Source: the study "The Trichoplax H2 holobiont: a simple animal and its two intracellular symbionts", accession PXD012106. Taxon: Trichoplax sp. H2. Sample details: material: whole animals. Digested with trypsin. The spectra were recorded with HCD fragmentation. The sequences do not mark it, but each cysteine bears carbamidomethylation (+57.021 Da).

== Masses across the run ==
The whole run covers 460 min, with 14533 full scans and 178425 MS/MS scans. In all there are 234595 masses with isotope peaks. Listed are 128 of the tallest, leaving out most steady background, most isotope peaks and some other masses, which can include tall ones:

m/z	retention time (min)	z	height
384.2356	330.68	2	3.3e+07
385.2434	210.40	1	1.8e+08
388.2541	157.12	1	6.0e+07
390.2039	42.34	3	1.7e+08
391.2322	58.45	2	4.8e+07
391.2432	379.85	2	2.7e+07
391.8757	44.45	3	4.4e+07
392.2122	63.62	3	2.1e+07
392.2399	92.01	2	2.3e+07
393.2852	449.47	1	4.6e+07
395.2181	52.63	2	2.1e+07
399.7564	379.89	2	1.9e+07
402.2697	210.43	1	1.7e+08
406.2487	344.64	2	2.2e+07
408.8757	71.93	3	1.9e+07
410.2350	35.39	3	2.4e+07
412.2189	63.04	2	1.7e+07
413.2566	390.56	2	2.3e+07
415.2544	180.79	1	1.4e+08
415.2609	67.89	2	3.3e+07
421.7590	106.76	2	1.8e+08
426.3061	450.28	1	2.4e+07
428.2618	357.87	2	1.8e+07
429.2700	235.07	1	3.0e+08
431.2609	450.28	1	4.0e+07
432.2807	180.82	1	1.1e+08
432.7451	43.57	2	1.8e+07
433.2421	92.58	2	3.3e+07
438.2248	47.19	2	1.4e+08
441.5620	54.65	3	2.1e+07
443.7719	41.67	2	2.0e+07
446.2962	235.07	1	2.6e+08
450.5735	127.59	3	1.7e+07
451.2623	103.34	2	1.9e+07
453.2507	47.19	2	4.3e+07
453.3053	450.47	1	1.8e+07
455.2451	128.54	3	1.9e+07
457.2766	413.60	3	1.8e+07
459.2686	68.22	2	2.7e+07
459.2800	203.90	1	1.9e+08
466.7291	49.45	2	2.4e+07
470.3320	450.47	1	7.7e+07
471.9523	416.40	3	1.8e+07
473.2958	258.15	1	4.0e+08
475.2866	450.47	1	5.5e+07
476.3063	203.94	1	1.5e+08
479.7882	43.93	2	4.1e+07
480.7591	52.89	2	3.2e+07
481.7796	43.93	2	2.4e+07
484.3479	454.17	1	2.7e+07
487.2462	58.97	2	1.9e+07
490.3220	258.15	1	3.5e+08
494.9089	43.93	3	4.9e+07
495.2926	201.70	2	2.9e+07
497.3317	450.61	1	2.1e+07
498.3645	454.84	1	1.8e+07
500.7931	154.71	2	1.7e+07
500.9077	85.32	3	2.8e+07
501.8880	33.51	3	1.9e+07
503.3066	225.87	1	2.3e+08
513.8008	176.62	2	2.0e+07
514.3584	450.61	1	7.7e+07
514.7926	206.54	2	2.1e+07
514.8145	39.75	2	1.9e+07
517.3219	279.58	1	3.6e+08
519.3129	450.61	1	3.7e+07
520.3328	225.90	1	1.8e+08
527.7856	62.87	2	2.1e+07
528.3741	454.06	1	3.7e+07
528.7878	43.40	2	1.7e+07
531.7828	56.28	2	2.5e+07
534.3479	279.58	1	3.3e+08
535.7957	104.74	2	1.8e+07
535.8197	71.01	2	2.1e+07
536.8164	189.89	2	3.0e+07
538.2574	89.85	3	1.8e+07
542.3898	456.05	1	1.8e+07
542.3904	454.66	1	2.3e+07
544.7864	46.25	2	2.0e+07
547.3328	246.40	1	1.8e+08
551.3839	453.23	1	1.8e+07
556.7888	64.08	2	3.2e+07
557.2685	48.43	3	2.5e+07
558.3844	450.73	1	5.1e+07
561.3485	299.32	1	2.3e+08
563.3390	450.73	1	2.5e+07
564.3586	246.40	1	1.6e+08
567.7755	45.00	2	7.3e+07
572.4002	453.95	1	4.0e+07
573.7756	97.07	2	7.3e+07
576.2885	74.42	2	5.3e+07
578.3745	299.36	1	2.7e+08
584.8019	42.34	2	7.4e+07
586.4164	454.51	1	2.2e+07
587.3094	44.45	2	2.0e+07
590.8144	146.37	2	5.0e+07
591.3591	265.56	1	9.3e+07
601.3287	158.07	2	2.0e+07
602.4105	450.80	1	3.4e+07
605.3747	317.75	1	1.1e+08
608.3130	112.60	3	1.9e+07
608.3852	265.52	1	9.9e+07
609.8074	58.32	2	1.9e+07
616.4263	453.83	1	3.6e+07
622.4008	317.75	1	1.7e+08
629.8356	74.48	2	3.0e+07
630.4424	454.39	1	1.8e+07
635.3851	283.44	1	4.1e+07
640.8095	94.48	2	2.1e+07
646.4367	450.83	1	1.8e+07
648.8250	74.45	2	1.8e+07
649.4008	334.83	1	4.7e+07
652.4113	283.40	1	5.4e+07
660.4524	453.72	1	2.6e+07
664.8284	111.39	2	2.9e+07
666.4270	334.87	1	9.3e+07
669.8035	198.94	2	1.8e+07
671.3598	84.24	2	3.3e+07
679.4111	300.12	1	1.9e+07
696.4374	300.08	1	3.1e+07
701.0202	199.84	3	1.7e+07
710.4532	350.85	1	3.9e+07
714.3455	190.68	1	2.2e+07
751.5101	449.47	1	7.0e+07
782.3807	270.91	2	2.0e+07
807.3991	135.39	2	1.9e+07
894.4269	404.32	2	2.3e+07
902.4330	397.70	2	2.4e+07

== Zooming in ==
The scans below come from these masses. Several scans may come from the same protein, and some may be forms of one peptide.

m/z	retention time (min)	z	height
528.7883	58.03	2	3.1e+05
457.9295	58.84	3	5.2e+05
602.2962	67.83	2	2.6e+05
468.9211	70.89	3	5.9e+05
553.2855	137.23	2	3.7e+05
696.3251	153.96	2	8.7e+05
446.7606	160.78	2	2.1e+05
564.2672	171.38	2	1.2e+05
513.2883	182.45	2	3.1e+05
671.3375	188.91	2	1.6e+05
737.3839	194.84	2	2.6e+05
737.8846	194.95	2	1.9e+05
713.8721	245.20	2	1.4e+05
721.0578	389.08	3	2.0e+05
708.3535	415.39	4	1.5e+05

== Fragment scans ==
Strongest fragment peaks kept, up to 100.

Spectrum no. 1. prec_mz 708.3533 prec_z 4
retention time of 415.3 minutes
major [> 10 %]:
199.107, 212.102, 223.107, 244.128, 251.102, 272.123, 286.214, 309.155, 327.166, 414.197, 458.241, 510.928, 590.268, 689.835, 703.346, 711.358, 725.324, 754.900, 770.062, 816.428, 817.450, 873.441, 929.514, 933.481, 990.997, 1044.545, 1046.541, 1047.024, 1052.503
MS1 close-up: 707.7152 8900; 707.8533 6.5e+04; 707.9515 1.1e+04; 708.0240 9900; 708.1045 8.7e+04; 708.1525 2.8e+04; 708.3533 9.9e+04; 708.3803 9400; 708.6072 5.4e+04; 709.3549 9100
Identified fragments: internal PT at 199.107 | internal YS-CO at 223.107 | a(3)+ at 244.128 | internal YS at 251.102 | b(3)+ at 272.123 | internal PTQ-H2O at 309.155 | internal PTQ at 327.166 | internal SPTQ at 414.197 | y(4)+ at 590.268 | y(5)+ at 703.346 | internal PDLFHD at 725.324 | y(12)++ at 754.900 | y(6)+ at 816.428 | y(7)+ at 929.514 | y(15)-H2O++ at 933.481 | y(16)++ at 990.997 | y(8)+ at 1044.545 | y(17)-NH3++ at 1046.541
Candidates, best first:
1. DGVYSPTQPDLFHDLVDILLYHDR isolated at M+2 | 0.90
Protein: Alpha-1,4 glucan phosphorylase (TRIADDRAFT_30133, B3S6D1, Trichoplax adhaerens)

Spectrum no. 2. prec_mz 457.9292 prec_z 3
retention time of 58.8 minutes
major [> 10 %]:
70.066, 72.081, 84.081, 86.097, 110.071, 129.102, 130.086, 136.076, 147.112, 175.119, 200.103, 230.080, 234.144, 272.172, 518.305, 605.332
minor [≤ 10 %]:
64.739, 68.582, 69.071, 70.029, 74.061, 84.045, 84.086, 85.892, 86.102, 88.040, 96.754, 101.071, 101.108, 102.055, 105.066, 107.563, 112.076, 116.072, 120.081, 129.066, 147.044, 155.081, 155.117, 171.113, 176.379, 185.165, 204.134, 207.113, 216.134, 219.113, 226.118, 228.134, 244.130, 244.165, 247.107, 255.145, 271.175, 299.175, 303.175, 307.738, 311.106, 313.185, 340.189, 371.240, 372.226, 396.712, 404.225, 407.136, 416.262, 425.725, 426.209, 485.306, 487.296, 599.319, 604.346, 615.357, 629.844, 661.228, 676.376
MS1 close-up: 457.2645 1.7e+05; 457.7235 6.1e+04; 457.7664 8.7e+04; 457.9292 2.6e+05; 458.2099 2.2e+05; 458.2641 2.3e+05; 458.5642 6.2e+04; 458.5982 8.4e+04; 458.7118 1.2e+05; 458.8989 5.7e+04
Identified fragments: immonium P at 70.066 | immonium V at 72.081 | immonium K-NH3 at 84.081 | immonium L/I at 86.097 | immonium D at 88.040 | immonium K at 101.108 | immonium F at 120.081 | y(1)+ at 175.119 | y(2)-NH3+ at 255.145 | y(2)+ at 272.172 | y(5)++ at 303.175 | b(6)-NH3++ at 340.189 | y(3)+ at 371.240 | internal KKD at 372.226 | b(4)+ at 485.306 | y(4)+ at 518.305 | y(5)+ at 605.332 | y(11)++ at 629.844 | y(6)+ at 676.376
Candidates, best first:
1. IKKDPNASFVPR | 0.99
Protein: Alpha-1,4 glucan phosphorylase (TRIADDRAFT_30133, B3S6D1, Trichoplax adhaerens)
Probably co-isolated: AGAVQALQR [z=2] - b(2)+ at 129.066 | b(3)+ at 200.103 | y(3)+ at 416.262 | y(4)+ at 487.296 | y(5)+ at 615.357

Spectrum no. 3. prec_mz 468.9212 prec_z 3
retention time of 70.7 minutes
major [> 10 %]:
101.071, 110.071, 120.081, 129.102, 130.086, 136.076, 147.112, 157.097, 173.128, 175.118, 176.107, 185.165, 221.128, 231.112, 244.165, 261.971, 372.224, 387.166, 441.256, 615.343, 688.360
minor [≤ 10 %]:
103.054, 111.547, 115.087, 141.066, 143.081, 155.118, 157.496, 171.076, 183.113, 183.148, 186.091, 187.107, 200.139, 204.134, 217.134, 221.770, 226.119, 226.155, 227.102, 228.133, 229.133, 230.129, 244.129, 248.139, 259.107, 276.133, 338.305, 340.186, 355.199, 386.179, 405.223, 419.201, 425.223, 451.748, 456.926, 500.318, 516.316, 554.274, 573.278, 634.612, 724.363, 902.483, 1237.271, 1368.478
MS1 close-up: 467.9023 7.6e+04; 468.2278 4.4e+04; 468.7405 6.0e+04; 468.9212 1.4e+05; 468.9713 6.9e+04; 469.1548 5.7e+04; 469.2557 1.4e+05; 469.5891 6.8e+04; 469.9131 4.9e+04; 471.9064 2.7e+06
Identified fragments: nothing assigned
Candidates, best first: unidentified

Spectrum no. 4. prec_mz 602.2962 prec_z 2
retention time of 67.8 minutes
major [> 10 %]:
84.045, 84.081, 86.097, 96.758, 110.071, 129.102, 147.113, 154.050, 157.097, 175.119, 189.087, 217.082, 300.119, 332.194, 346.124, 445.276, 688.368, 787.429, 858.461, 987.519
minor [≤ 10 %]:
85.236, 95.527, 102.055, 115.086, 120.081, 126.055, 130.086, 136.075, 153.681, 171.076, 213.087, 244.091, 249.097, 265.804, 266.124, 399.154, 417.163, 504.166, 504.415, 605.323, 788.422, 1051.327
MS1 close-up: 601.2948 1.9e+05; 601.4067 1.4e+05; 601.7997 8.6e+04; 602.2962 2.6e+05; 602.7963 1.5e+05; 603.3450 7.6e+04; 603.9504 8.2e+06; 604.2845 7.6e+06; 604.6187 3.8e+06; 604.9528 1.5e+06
Identified fragments: immonium E-H2O at 84.045 | immonium K-NH3 at 84.081 | immonium L/I at 86.097 | immonium E at 102.055 | y(1)-H2O+ at 129.102 | y(1)-NH3+ at 130.086 | y(1)+ at 147.113 | a(2)+ at 189.087 | b(2)+ at 217.082 | internal NE at 244.091 | y(3)+ at 332.194 | b(3)+ at 346.124 | b(4)-H2O+ at 399.154 | b(4)+ at 417.163 | y(4)+ at 445.276 | y(6)+ at 688.368 | y(7)+ at 787.429 | y(8)+ at 858.461 | y(9)+ at 987.519
Candidates, best first:
1. SEEAVNELNAK | 0.99
Protein: Mannosyl-oligosaccharide glucosidase (TRIADDRAFT_19077, B3RIA9, Trichoplax adhaerens)

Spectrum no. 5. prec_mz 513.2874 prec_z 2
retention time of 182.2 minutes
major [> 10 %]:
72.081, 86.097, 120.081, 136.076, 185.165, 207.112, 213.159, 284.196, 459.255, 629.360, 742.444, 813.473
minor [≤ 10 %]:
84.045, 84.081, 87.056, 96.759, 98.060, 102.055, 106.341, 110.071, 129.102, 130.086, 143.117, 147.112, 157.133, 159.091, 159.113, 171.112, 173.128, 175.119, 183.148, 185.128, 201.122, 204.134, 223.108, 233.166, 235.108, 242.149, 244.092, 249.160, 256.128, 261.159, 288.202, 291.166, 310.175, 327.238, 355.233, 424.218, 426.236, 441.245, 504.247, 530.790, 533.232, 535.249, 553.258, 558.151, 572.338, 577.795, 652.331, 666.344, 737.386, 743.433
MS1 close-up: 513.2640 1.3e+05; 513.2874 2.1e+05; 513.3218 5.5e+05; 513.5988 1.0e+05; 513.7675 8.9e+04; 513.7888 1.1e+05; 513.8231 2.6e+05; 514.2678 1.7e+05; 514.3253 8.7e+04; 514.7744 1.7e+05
Identified fragments: immonium V at 72.081 | immonium E-H2O at 84.045 | immonium K-NH3 at 84.081 | immonium L/I at 86.097 | immonium N at 87.056 | immonium E at 102.055 | immonium F at 120.081 | y(1)-H2O+ at 129.102 | y(1)-NH3+ at 130.086 | immonium Y at 136.076 | y(1)+ at 147.112 | a(2)+ at 185.165 | b(2)+ at 213.159 | internal FL-CO at 233.166 | internal EN at 244.092 | internal FL at 261.159 | y(2)+ at 310.175 | y(3)+ at 424.218 | internal FLEN at 504.247 | y(4)-H2O+ at 535.249 | y(4)+ at 553.258 | y(5)+ at 666.344
Candidates, best first:
1. IVFLENYK | 0.99
Protein: Alpha-1,4 glucan phosphorylase (TRIADDRAFT_30133, B3S6D1, Trichoplax adhaerens)
Probably co-isolated: VLALGLPASGK [z=2] - y(2)+ at 204.134 | b(3)+ at 284.196 | y(3)+ at 291.166 | y(5)+ at 459.255 | y(6)+ at 572.338 | y(7)+ at 629.360 | y(8)+ at 742.444

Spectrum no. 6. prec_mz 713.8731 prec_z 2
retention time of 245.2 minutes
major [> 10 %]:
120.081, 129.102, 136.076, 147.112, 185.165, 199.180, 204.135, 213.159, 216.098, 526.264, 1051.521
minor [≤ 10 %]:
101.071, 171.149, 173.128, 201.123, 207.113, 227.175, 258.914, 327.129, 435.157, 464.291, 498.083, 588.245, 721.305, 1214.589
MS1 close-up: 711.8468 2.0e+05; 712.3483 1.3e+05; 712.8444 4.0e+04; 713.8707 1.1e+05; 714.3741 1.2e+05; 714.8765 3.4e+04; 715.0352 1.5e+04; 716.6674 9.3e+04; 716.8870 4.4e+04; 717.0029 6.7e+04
Identified fragments: immonium F at 120.081 | y(1)-H2O+ at 129.102 | immonium Y at 136.076 | y(1)+ at 147.112 | a(2)+ at 185.165 | y(2)+ at 204.135 | b(2)+ at 213.159 | internal PND at 327.129 | y(4)+ at 464.291 | y(9)++ at 526.264 | internal PNDNF at 588.245 | y(9)+ at 1051.521 | y(10)+ at 1214.589
Candidates, best first:
1. VLYPNDNFFIGK | 0.90
Protein: Alpha-1,4 glucan phosphorylase (TRIADDRAFT_30133, B3S6D1, Trichoplax adhaerens)

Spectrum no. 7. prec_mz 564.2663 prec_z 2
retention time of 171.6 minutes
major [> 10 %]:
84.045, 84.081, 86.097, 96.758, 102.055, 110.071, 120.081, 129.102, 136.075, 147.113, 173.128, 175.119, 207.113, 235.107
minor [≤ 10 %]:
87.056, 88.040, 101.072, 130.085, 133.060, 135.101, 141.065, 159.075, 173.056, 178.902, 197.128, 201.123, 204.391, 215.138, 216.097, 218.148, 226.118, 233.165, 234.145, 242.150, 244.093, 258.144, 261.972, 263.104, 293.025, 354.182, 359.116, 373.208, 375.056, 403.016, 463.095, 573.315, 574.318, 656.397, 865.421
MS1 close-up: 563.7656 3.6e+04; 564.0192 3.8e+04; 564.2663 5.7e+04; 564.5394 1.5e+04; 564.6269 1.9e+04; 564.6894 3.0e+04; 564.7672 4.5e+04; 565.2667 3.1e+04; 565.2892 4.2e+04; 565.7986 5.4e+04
Identified fragments: immonium E-H2O at 84.045 | immonium K-NH3 at 84.081 | immonium L/I at 86.097 | a(1)+ at 88.040 | immonium E at 102.055 | immonium F at 120.081 | y(1)-H2O+ at 129.102 | y(1)-NH3+ at 130.085 | immonium Y at 136.075 | y(1)+ at 147.113 | internal LS-CO at 173.128 | internal LS at 201.123 | a(2)+ at 235.107 | y(2)-H2O+ at 258.144 | b(2)+ at 263.104 | y(3)+ at 373.208 | y(5)+ at 573.315 | y(7)+ at 865.421
Candidates, best first:
1. DFYELSPEK | 0.40
Protein: Alpha-1,4 glucan phosphorylase (TRIADDRAFT_30133, B3S6D1, Trichoplax adhaerens), if the peptide is right

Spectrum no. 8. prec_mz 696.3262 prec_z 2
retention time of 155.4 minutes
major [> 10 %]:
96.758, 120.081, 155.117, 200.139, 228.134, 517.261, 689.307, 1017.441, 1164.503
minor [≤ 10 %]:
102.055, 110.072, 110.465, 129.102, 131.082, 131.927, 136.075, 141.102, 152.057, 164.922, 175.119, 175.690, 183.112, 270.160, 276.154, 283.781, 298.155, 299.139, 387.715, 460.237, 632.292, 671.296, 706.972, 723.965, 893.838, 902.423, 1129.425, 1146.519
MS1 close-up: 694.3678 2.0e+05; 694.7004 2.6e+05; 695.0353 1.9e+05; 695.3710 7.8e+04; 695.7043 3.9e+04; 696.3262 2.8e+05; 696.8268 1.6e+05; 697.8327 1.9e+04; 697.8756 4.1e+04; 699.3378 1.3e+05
Identified fragments: nothing assigned
Candidates, best first: no confident match

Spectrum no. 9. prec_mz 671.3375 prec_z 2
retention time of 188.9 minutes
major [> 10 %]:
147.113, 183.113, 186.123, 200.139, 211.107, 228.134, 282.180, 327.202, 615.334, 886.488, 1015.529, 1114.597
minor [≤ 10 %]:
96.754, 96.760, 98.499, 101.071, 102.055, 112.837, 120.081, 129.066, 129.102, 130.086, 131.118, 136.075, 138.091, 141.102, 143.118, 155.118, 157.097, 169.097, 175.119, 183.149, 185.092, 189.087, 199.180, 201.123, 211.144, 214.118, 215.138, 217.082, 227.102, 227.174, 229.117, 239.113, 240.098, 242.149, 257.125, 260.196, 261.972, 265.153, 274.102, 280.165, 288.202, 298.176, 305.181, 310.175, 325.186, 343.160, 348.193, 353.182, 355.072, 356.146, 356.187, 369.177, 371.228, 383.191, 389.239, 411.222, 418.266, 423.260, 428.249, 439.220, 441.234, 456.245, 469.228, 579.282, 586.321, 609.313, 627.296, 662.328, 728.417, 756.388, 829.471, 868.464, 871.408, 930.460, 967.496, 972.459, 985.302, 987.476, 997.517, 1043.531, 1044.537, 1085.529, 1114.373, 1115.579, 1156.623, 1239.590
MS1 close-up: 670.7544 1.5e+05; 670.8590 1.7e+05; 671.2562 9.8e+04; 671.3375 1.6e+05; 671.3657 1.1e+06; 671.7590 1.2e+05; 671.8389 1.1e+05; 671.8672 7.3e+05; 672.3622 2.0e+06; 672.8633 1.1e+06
Identified fragments: a(1)+ at 101.071 | immonium E at 102.055 | immonium F at 120.081 | y(1)-H2O+ at 129.102 | y(1)-NH3+ at 130.086 | immonium Y at 136.075 | y(1)+ at 147.113 | b(2)-H2O+ at 239.113 | b(2)-NH3+ at 240.098 | b(2)+ at 257.125 | y(2)+ at 260.196 | b(3)-NH3+ at 353.182 | y(3)-H2O+ at 371.228 | y(3)+ at 389.239 | y(5)+ at 609.313 | precursor-H2O++ at 662.328 | y(6)+ at 756.388 | y(7)+ at 871.408 | y(8)+ at 972.459
Candidates, best first:
1. QQITDFGYEIK | 0.90
Protein: Mannosyl-oligosaccharide glucosidase (TRIADDRAFT_19077, B3RIA9, Trichoplax adhaerens)

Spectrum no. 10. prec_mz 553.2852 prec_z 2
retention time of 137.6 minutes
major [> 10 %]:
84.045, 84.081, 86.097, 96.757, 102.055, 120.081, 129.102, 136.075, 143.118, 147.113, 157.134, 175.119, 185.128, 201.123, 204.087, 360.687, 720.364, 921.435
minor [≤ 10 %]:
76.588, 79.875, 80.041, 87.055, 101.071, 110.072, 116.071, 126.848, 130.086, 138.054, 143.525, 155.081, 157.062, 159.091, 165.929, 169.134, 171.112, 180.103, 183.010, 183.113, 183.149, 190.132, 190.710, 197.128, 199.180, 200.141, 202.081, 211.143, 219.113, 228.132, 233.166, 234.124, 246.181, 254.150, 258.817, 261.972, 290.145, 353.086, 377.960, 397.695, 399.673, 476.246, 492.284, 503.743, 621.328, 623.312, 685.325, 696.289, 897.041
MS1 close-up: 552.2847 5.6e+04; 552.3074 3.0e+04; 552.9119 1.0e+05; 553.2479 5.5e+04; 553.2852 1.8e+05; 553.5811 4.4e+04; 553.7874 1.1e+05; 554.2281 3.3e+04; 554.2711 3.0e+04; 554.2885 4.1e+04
Identified fragments: immonium L/I at 86.097 | immonium N at 87.055 | immonium F at 120.081 | a(2)+ at 157.134 | y(1)+ at 175.119 | b(2)+ at 185.128 | internal SN at 202.081 | b(3)-H2O+ at 254.150 | y(2)+ at 290.145 | y(6)++ at 360.687 | y(4)+ at 476.246 | y(5)+ at 623.312 | y(6)+ at 720.364 | y(8)+ at 921.435
Candidates, best first:
1. IASNPFSVDR | 0.99
Protein: Alpha-1,4 glucan phosphorylase (TRIADDRAFT_30133, B3S6D1, Trichoplax adhaerens)

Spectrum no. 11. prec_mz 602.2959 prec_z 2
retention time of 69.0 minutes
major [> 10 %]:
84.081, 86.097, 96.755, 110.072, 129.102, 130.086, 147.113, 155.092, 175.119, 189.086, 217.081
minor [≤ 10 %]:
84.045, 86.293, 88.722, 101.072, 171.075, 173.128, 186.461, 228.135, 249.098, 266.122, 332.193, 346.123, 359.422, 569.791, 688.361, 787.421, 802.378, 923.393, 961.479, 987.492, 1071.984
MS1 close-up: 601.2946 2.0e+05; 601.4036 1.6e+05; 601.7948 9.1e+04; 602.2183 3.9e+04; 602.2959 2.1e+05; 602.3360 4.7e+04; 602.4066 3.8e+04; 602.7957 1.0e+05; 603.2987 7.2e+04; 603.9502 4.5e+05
The same precursor as scan 4. Recurring here: that scan's b(2)+, b(3)+, y(1)+, y(3)+, y(6)+ and y(7)+.
Identified fragments: immonium E-H2O at 84.045 | immonium K-NH3 at 84.081 | immonium L/I at 86.097 | y(1)-H2O+ at 129.102 | y(1)-NH3+ at 130.086 | y(1)+ at 147.113 | a(2)+ at 189.086 | b(2)+ at 217.081 | y(3)+ at 332.193 | b(3)+ at 346.123 | y(6)+ at 688.361 | y(7)+ at 787.421 | y(9)+ at 987.492
Candidates, best first:
1. SEEAVNELNAK | 0.99
Protein: Mannosyl-oligosaccharide glucosidase (TRIADDRAFT_19077, B3RIA9, Trichoplax adhaerens)

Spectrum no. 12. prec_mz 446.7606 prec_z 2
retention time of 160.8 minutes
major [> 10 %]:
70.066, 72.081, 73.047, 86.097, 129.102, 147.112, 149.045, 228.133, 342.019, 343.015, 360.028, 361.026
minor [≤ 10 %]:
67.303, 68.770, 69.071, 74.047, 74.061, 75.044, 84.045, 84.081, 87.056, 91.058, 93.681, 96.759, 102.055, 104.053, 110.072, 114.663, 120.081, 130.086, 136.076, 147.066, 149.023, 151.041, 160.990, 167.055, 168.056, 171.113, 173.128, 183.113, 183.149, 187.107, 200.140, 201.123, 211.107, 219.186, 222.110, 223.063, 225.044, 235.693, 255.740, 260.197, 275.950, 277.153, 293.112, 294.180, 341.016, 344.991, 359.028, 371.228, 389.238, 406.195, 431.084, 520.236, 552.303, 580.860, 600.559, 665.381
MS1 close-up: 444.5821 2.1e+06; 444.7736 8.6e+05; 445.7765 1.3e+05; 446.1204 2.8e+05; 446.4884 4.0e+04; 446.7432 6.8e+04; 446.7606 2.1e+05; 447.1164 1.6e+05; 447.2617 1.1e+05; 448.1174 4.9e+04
Identified fragments: immonium E-H2O at 84.045 | immonium K-NH3 at 84.081 | immonium L/I at 86.097 | immonium N at 87.056 | immonium E at 102.055 | y(1)-H2O+ at 129.102 | y(1)-NH3+ at 130.086 | immonium Y at 136.076 | y(1)+ at 147.112 | a(2)+ at 200.140 | b(2)-NH3+ at 211.107 | b(2)+ at 228.133 | y(2)+ at 260.197 | y(3)-H2O+ at 371.228 | y(3)+ at 389.238 | internal LYE at 406.195 | internal NLYE at 520.236 | y(4)+ at 552.303 | y(5)+ at 665.381
Candidates, best first:
1. INLYELK | 0.98
Protein: Alpha-1,4 glucan phosphorylase (TRIADDRAFT_30133, B3S6D1, Trichoplax adhaerens)

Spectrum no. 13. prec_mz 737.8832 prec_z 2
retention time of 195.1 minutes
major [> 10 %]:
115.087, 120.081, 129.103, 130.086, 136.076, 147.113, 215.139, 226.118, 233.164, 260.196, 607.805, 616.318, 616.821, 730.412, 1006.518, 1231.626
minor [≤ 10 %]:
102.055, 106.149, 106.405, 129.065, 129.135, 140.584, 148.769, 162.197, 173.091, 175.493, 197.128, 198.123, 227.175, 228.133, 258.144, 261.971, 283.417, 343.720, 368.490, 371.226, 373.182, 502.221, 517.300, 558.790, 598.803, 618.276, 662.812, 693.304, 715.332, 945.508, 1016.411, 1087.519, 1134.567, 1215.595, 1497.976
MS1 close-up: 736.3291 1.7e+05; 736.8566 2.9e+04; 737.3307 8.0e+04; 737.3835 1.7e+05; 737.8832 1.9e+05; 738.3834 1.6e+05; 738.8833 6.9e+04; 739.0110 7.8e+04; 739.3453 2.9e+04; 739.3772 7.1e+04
Identified fragments: a(1)+ at 102.055 | immonium F at 120.081 | y(1)-H2O+ at 129.103 | y(1)-NH3+ at 130.086 | y(1)+ at 147.113 | internal PQ-CO at 198.123 | a(2)+ at 215.139 | internal PQ at 226.118 | internal VQ at 228.133 | y(2)+ at 260.196 | y(3)-H2O+ at 371.226 | y(4)+ at 517.300 | y(9)-H2O++ at 558.790 | y(10)-NH3++ at 607.805 | y(10)++ at 616.318 | y(10)++ M+1 at 616.821 | y(6)+ at 730.412 | y(8)+ at 1006.518 | y(9)+ at 1134.567 | y(10)+ at 1231.626
Candidates, best first:
1. EIPQFENVQEIK isolated at M+1 | 0.99
Protein: Alpha-1,4 glucan phosphorylase (TRIADDRAFT_30133, B3S6D1, Trichoplax adhaerens)

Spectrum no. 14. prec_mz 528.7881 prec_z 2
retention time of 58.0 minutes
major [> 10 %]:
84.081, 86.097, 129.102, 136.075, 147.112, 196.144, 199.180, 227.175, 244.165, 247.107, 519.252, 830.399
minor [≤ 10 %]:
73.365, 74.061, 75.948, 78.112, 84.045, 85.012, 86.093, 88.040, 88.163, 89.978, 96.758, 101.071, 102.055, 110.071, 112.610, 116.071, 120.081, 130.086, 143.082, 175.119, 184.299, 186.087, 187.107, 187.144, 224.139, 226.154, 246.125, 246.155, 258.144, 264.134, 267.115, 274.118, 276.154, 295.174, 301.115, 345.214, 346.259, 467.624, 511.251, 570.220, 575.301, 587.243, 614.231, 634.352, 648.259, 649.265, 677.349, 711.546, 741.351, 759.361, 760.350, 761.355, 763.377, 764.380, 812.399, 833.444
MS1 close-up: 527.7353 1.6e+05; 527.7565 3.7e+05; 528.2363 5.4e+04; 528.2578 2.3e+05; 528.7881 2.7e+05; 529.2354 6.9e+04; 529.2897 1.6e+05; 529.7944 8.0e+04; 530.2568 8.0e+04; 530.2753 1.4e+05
Identified fragments: immonium T at 74.061 | immonium K-NH3 at 84.081 | immonium L/I at 86.097 | immonium D at 88.040 | y(1)-H2O+ at 129.102 | y(1)-NH3+ at 130.086 | y(1)+ at 147.112 | internal AN at 186.087 | a(2)+ at 199.180 | y(2)-H2O+ at 226.154 | b(2)+ at 227.175 | y(2)+ at 244.165 | internal AND at 301.115 | y(3)+ at 345.214 | y(7)-H2O+ at 741.351 | y(7)+ at 759.361 | y(8)+ at 830.399
Candidates, best first:
1. LIANDNATPK | 0.99
Protein: Uncharacterized protein (TRIADDRAFT_58521, B3S2X7, Trichoplax adhaerens)

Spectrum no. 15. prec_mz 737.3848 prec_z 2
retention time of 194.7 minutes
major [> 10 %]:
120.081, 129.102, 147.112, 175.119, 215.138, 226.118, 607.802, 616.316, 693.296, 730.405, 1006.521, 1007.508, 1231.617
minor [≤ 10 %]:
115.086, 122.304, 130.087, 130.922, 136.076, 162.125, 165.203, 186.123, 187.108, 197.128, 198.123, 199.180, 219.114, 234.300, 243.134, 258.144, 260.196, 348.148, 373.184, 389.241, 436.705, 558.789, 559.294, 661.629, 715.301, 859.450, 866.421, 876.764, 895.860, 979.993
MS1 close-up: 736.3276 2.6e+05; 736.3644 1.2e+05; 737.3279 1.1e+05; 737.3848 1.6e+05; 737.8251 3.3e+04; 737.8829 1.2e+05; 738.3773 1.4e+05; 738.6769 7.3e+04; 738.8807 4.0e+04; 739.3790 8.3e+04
Identified fragments: immonium F at 120.081 | y(1)-H2O+ at 129.102 | y(1)-NH3+ at 130.087 | y(1)+ at 147.112 | internal PQ-CO at 198.123 | a(2)+ at 215.138 | internal PQ at 226.118 | b(2)+ at 243.134 | y(2)+ at 260.196 | internal PQF at 373.184 | y(3)+ at 389.241 | y(9)-H2O++ at 558.789 | y(9)-H2O++ M+1 at 559.294 | y(10)-NH3++ at 607.802 | y(10)++ at 616.316 | y(6)+ at 730.405 | y(7)+ at 859.450 | y(8)+ at 1006.521 | y(10)+ at 1231.617
Candidates, best first:
1. EIPQFENVQEIK | 0.99
Protein: Alpha-1,4 glucan phosphorylase (TRIADDRAFT_30133, B3S6D1, Trichoplax adhaerens)

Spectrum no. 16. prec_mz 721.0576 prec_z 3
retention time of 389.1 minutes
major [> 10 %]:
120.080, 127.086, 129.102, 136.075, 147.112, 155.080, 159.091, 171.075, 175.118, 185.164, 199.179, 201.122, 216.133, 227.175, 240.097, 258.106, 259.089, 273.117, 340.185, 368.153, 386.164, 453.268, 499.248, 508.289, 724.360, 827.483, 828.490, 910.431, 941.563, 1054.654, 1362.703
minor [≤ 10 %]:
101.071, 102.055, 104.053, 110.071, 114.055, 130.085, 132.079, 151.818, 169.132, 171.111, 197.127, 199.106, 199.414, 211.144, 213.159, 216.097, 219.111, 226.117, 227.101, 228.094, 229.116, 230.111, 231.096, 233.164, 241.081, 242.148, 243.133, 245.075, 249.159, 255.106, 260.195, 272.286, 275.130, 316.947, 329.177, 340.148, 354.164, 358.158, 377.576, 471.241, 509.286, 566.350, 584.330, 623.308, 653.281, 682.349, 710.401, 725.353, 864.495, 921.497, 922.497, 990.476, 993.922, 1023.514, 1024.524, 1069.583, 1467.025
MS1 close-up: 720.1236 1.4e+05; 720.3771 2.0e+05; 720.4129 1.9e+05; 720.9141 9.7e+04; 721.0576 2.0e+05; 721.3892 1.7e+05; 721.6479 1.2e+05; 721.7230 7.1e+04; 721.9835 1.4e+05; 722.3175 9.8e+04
Identified fragments: immonium E at 102.055 | immonium Y at 136.075 | immonium W at 159.091 | y(1)+ at 175.118 | a(2)+ at 199.179 | b(2)+ at 227.175 | internal LED-H2O at 340.148 | internal PEL at 340.185 | y(6)-NH3++ at 354.164 | internal LED at 358.158 | internal PELL at 453.268 | b(4)+ at 471.241 | y(4)+ at 508.289 | b(5)+ at 584.330 | y(5)+ at 623.308 | b(12)-H2O++ at 710.401 | y(6)+ at 724.360 | y(7)+ at 910.431 | y(8)+ at 1023.514 | y(17)++ at 1024.524 | y(11)+ at 1362.703
Candidates, best first:
1. ILEDLSKPELLWTDYGLR | 0.99
Protein: Mannosyl-oligosaccharide glucosidase (TRIADDRAFT_19077, B3RIA9, Trichoplax adhaerens)

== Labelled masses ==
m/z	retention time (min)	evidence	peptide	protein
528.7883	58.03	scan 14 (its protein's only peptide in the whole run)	LIANDNATPK	Uncharacterized protein (B3S2X7) (rests on one peptide)
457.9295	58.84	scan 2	IKKDPNASFVPR	Alpha-1,4 glucan phosphorylase (B3S6D1)
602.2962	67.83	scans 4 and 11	SEEAVNELNAK	Mannosyl-oligosaccharide glucosidase (B3RIA9)
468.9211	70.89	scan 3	unassigned	-
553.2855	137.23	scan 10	IASNPFSVDR	Alpha-1,4 glucan phosphorylase (B3S6D1)
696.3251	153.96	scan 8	unassigned	-
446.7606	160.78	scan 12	INLYELK	Alpha-1,4 glucan phosphorylase (B3S6D1)
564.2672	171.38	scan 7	DFYELSPEK (only a guess)	Alpha-1,4 glucan phosphorylase (B3S6D1), if the peptide is right
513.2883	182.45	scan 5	IVFLENYK	Alpha-1,4 glucan phosphorylase (B3S6D1)
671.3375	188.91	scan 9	QQITDFGYEIK	Mannosyl-oligosaccharide glucosidase (B3RIA9)
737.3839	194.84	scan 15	EIPQFENVQEIK	Alpha-1,4 glucan phosphorylase (B3S6D1)
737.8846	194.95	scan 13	EIPQFENVQEIK isolated at M+1	Alpha-1,4 glucan phosphorylase (B3S6D1)
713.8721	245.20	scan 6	VLYPNDNFFIGK	Alpha-1,4 glucan phosphorylase (B3S6D1)
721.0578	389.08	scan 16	ILEDLSKPELLWTDYGLR	Mannosyl-oligosaccharide glucosidase (B3RIA9)
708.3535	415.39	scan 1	DGVYSPTQPDLFHDLVDILLYHDR isolated at M+2	Alpha-1,4 glucan phosphorylase (B3S6D1)

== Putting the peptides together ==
- Scans 1, 2, 5, 6, 10, 12, 13 and 15: 7 peptides of Alpha-1,4 glucan phosphorylase (TRIADDRAFT_30133, B3S6D1, Trichoplax adhaerens). These scans cover residues 12-21, 29-40, 290-301, 505-511, 582-593, 634-641 and 739-762 of its 827 residues. Scan 7 may belong here too.
- Scans 4, 9, 11 and 16: 3 peptides of Mannosyl-oligosaccharide glucosidase (TRIADDRAFT_19077, B3RIA9, Trichoplax adhaerens). These scans cover residues 68-78, 460-470 and 612-629 of its 737 residues.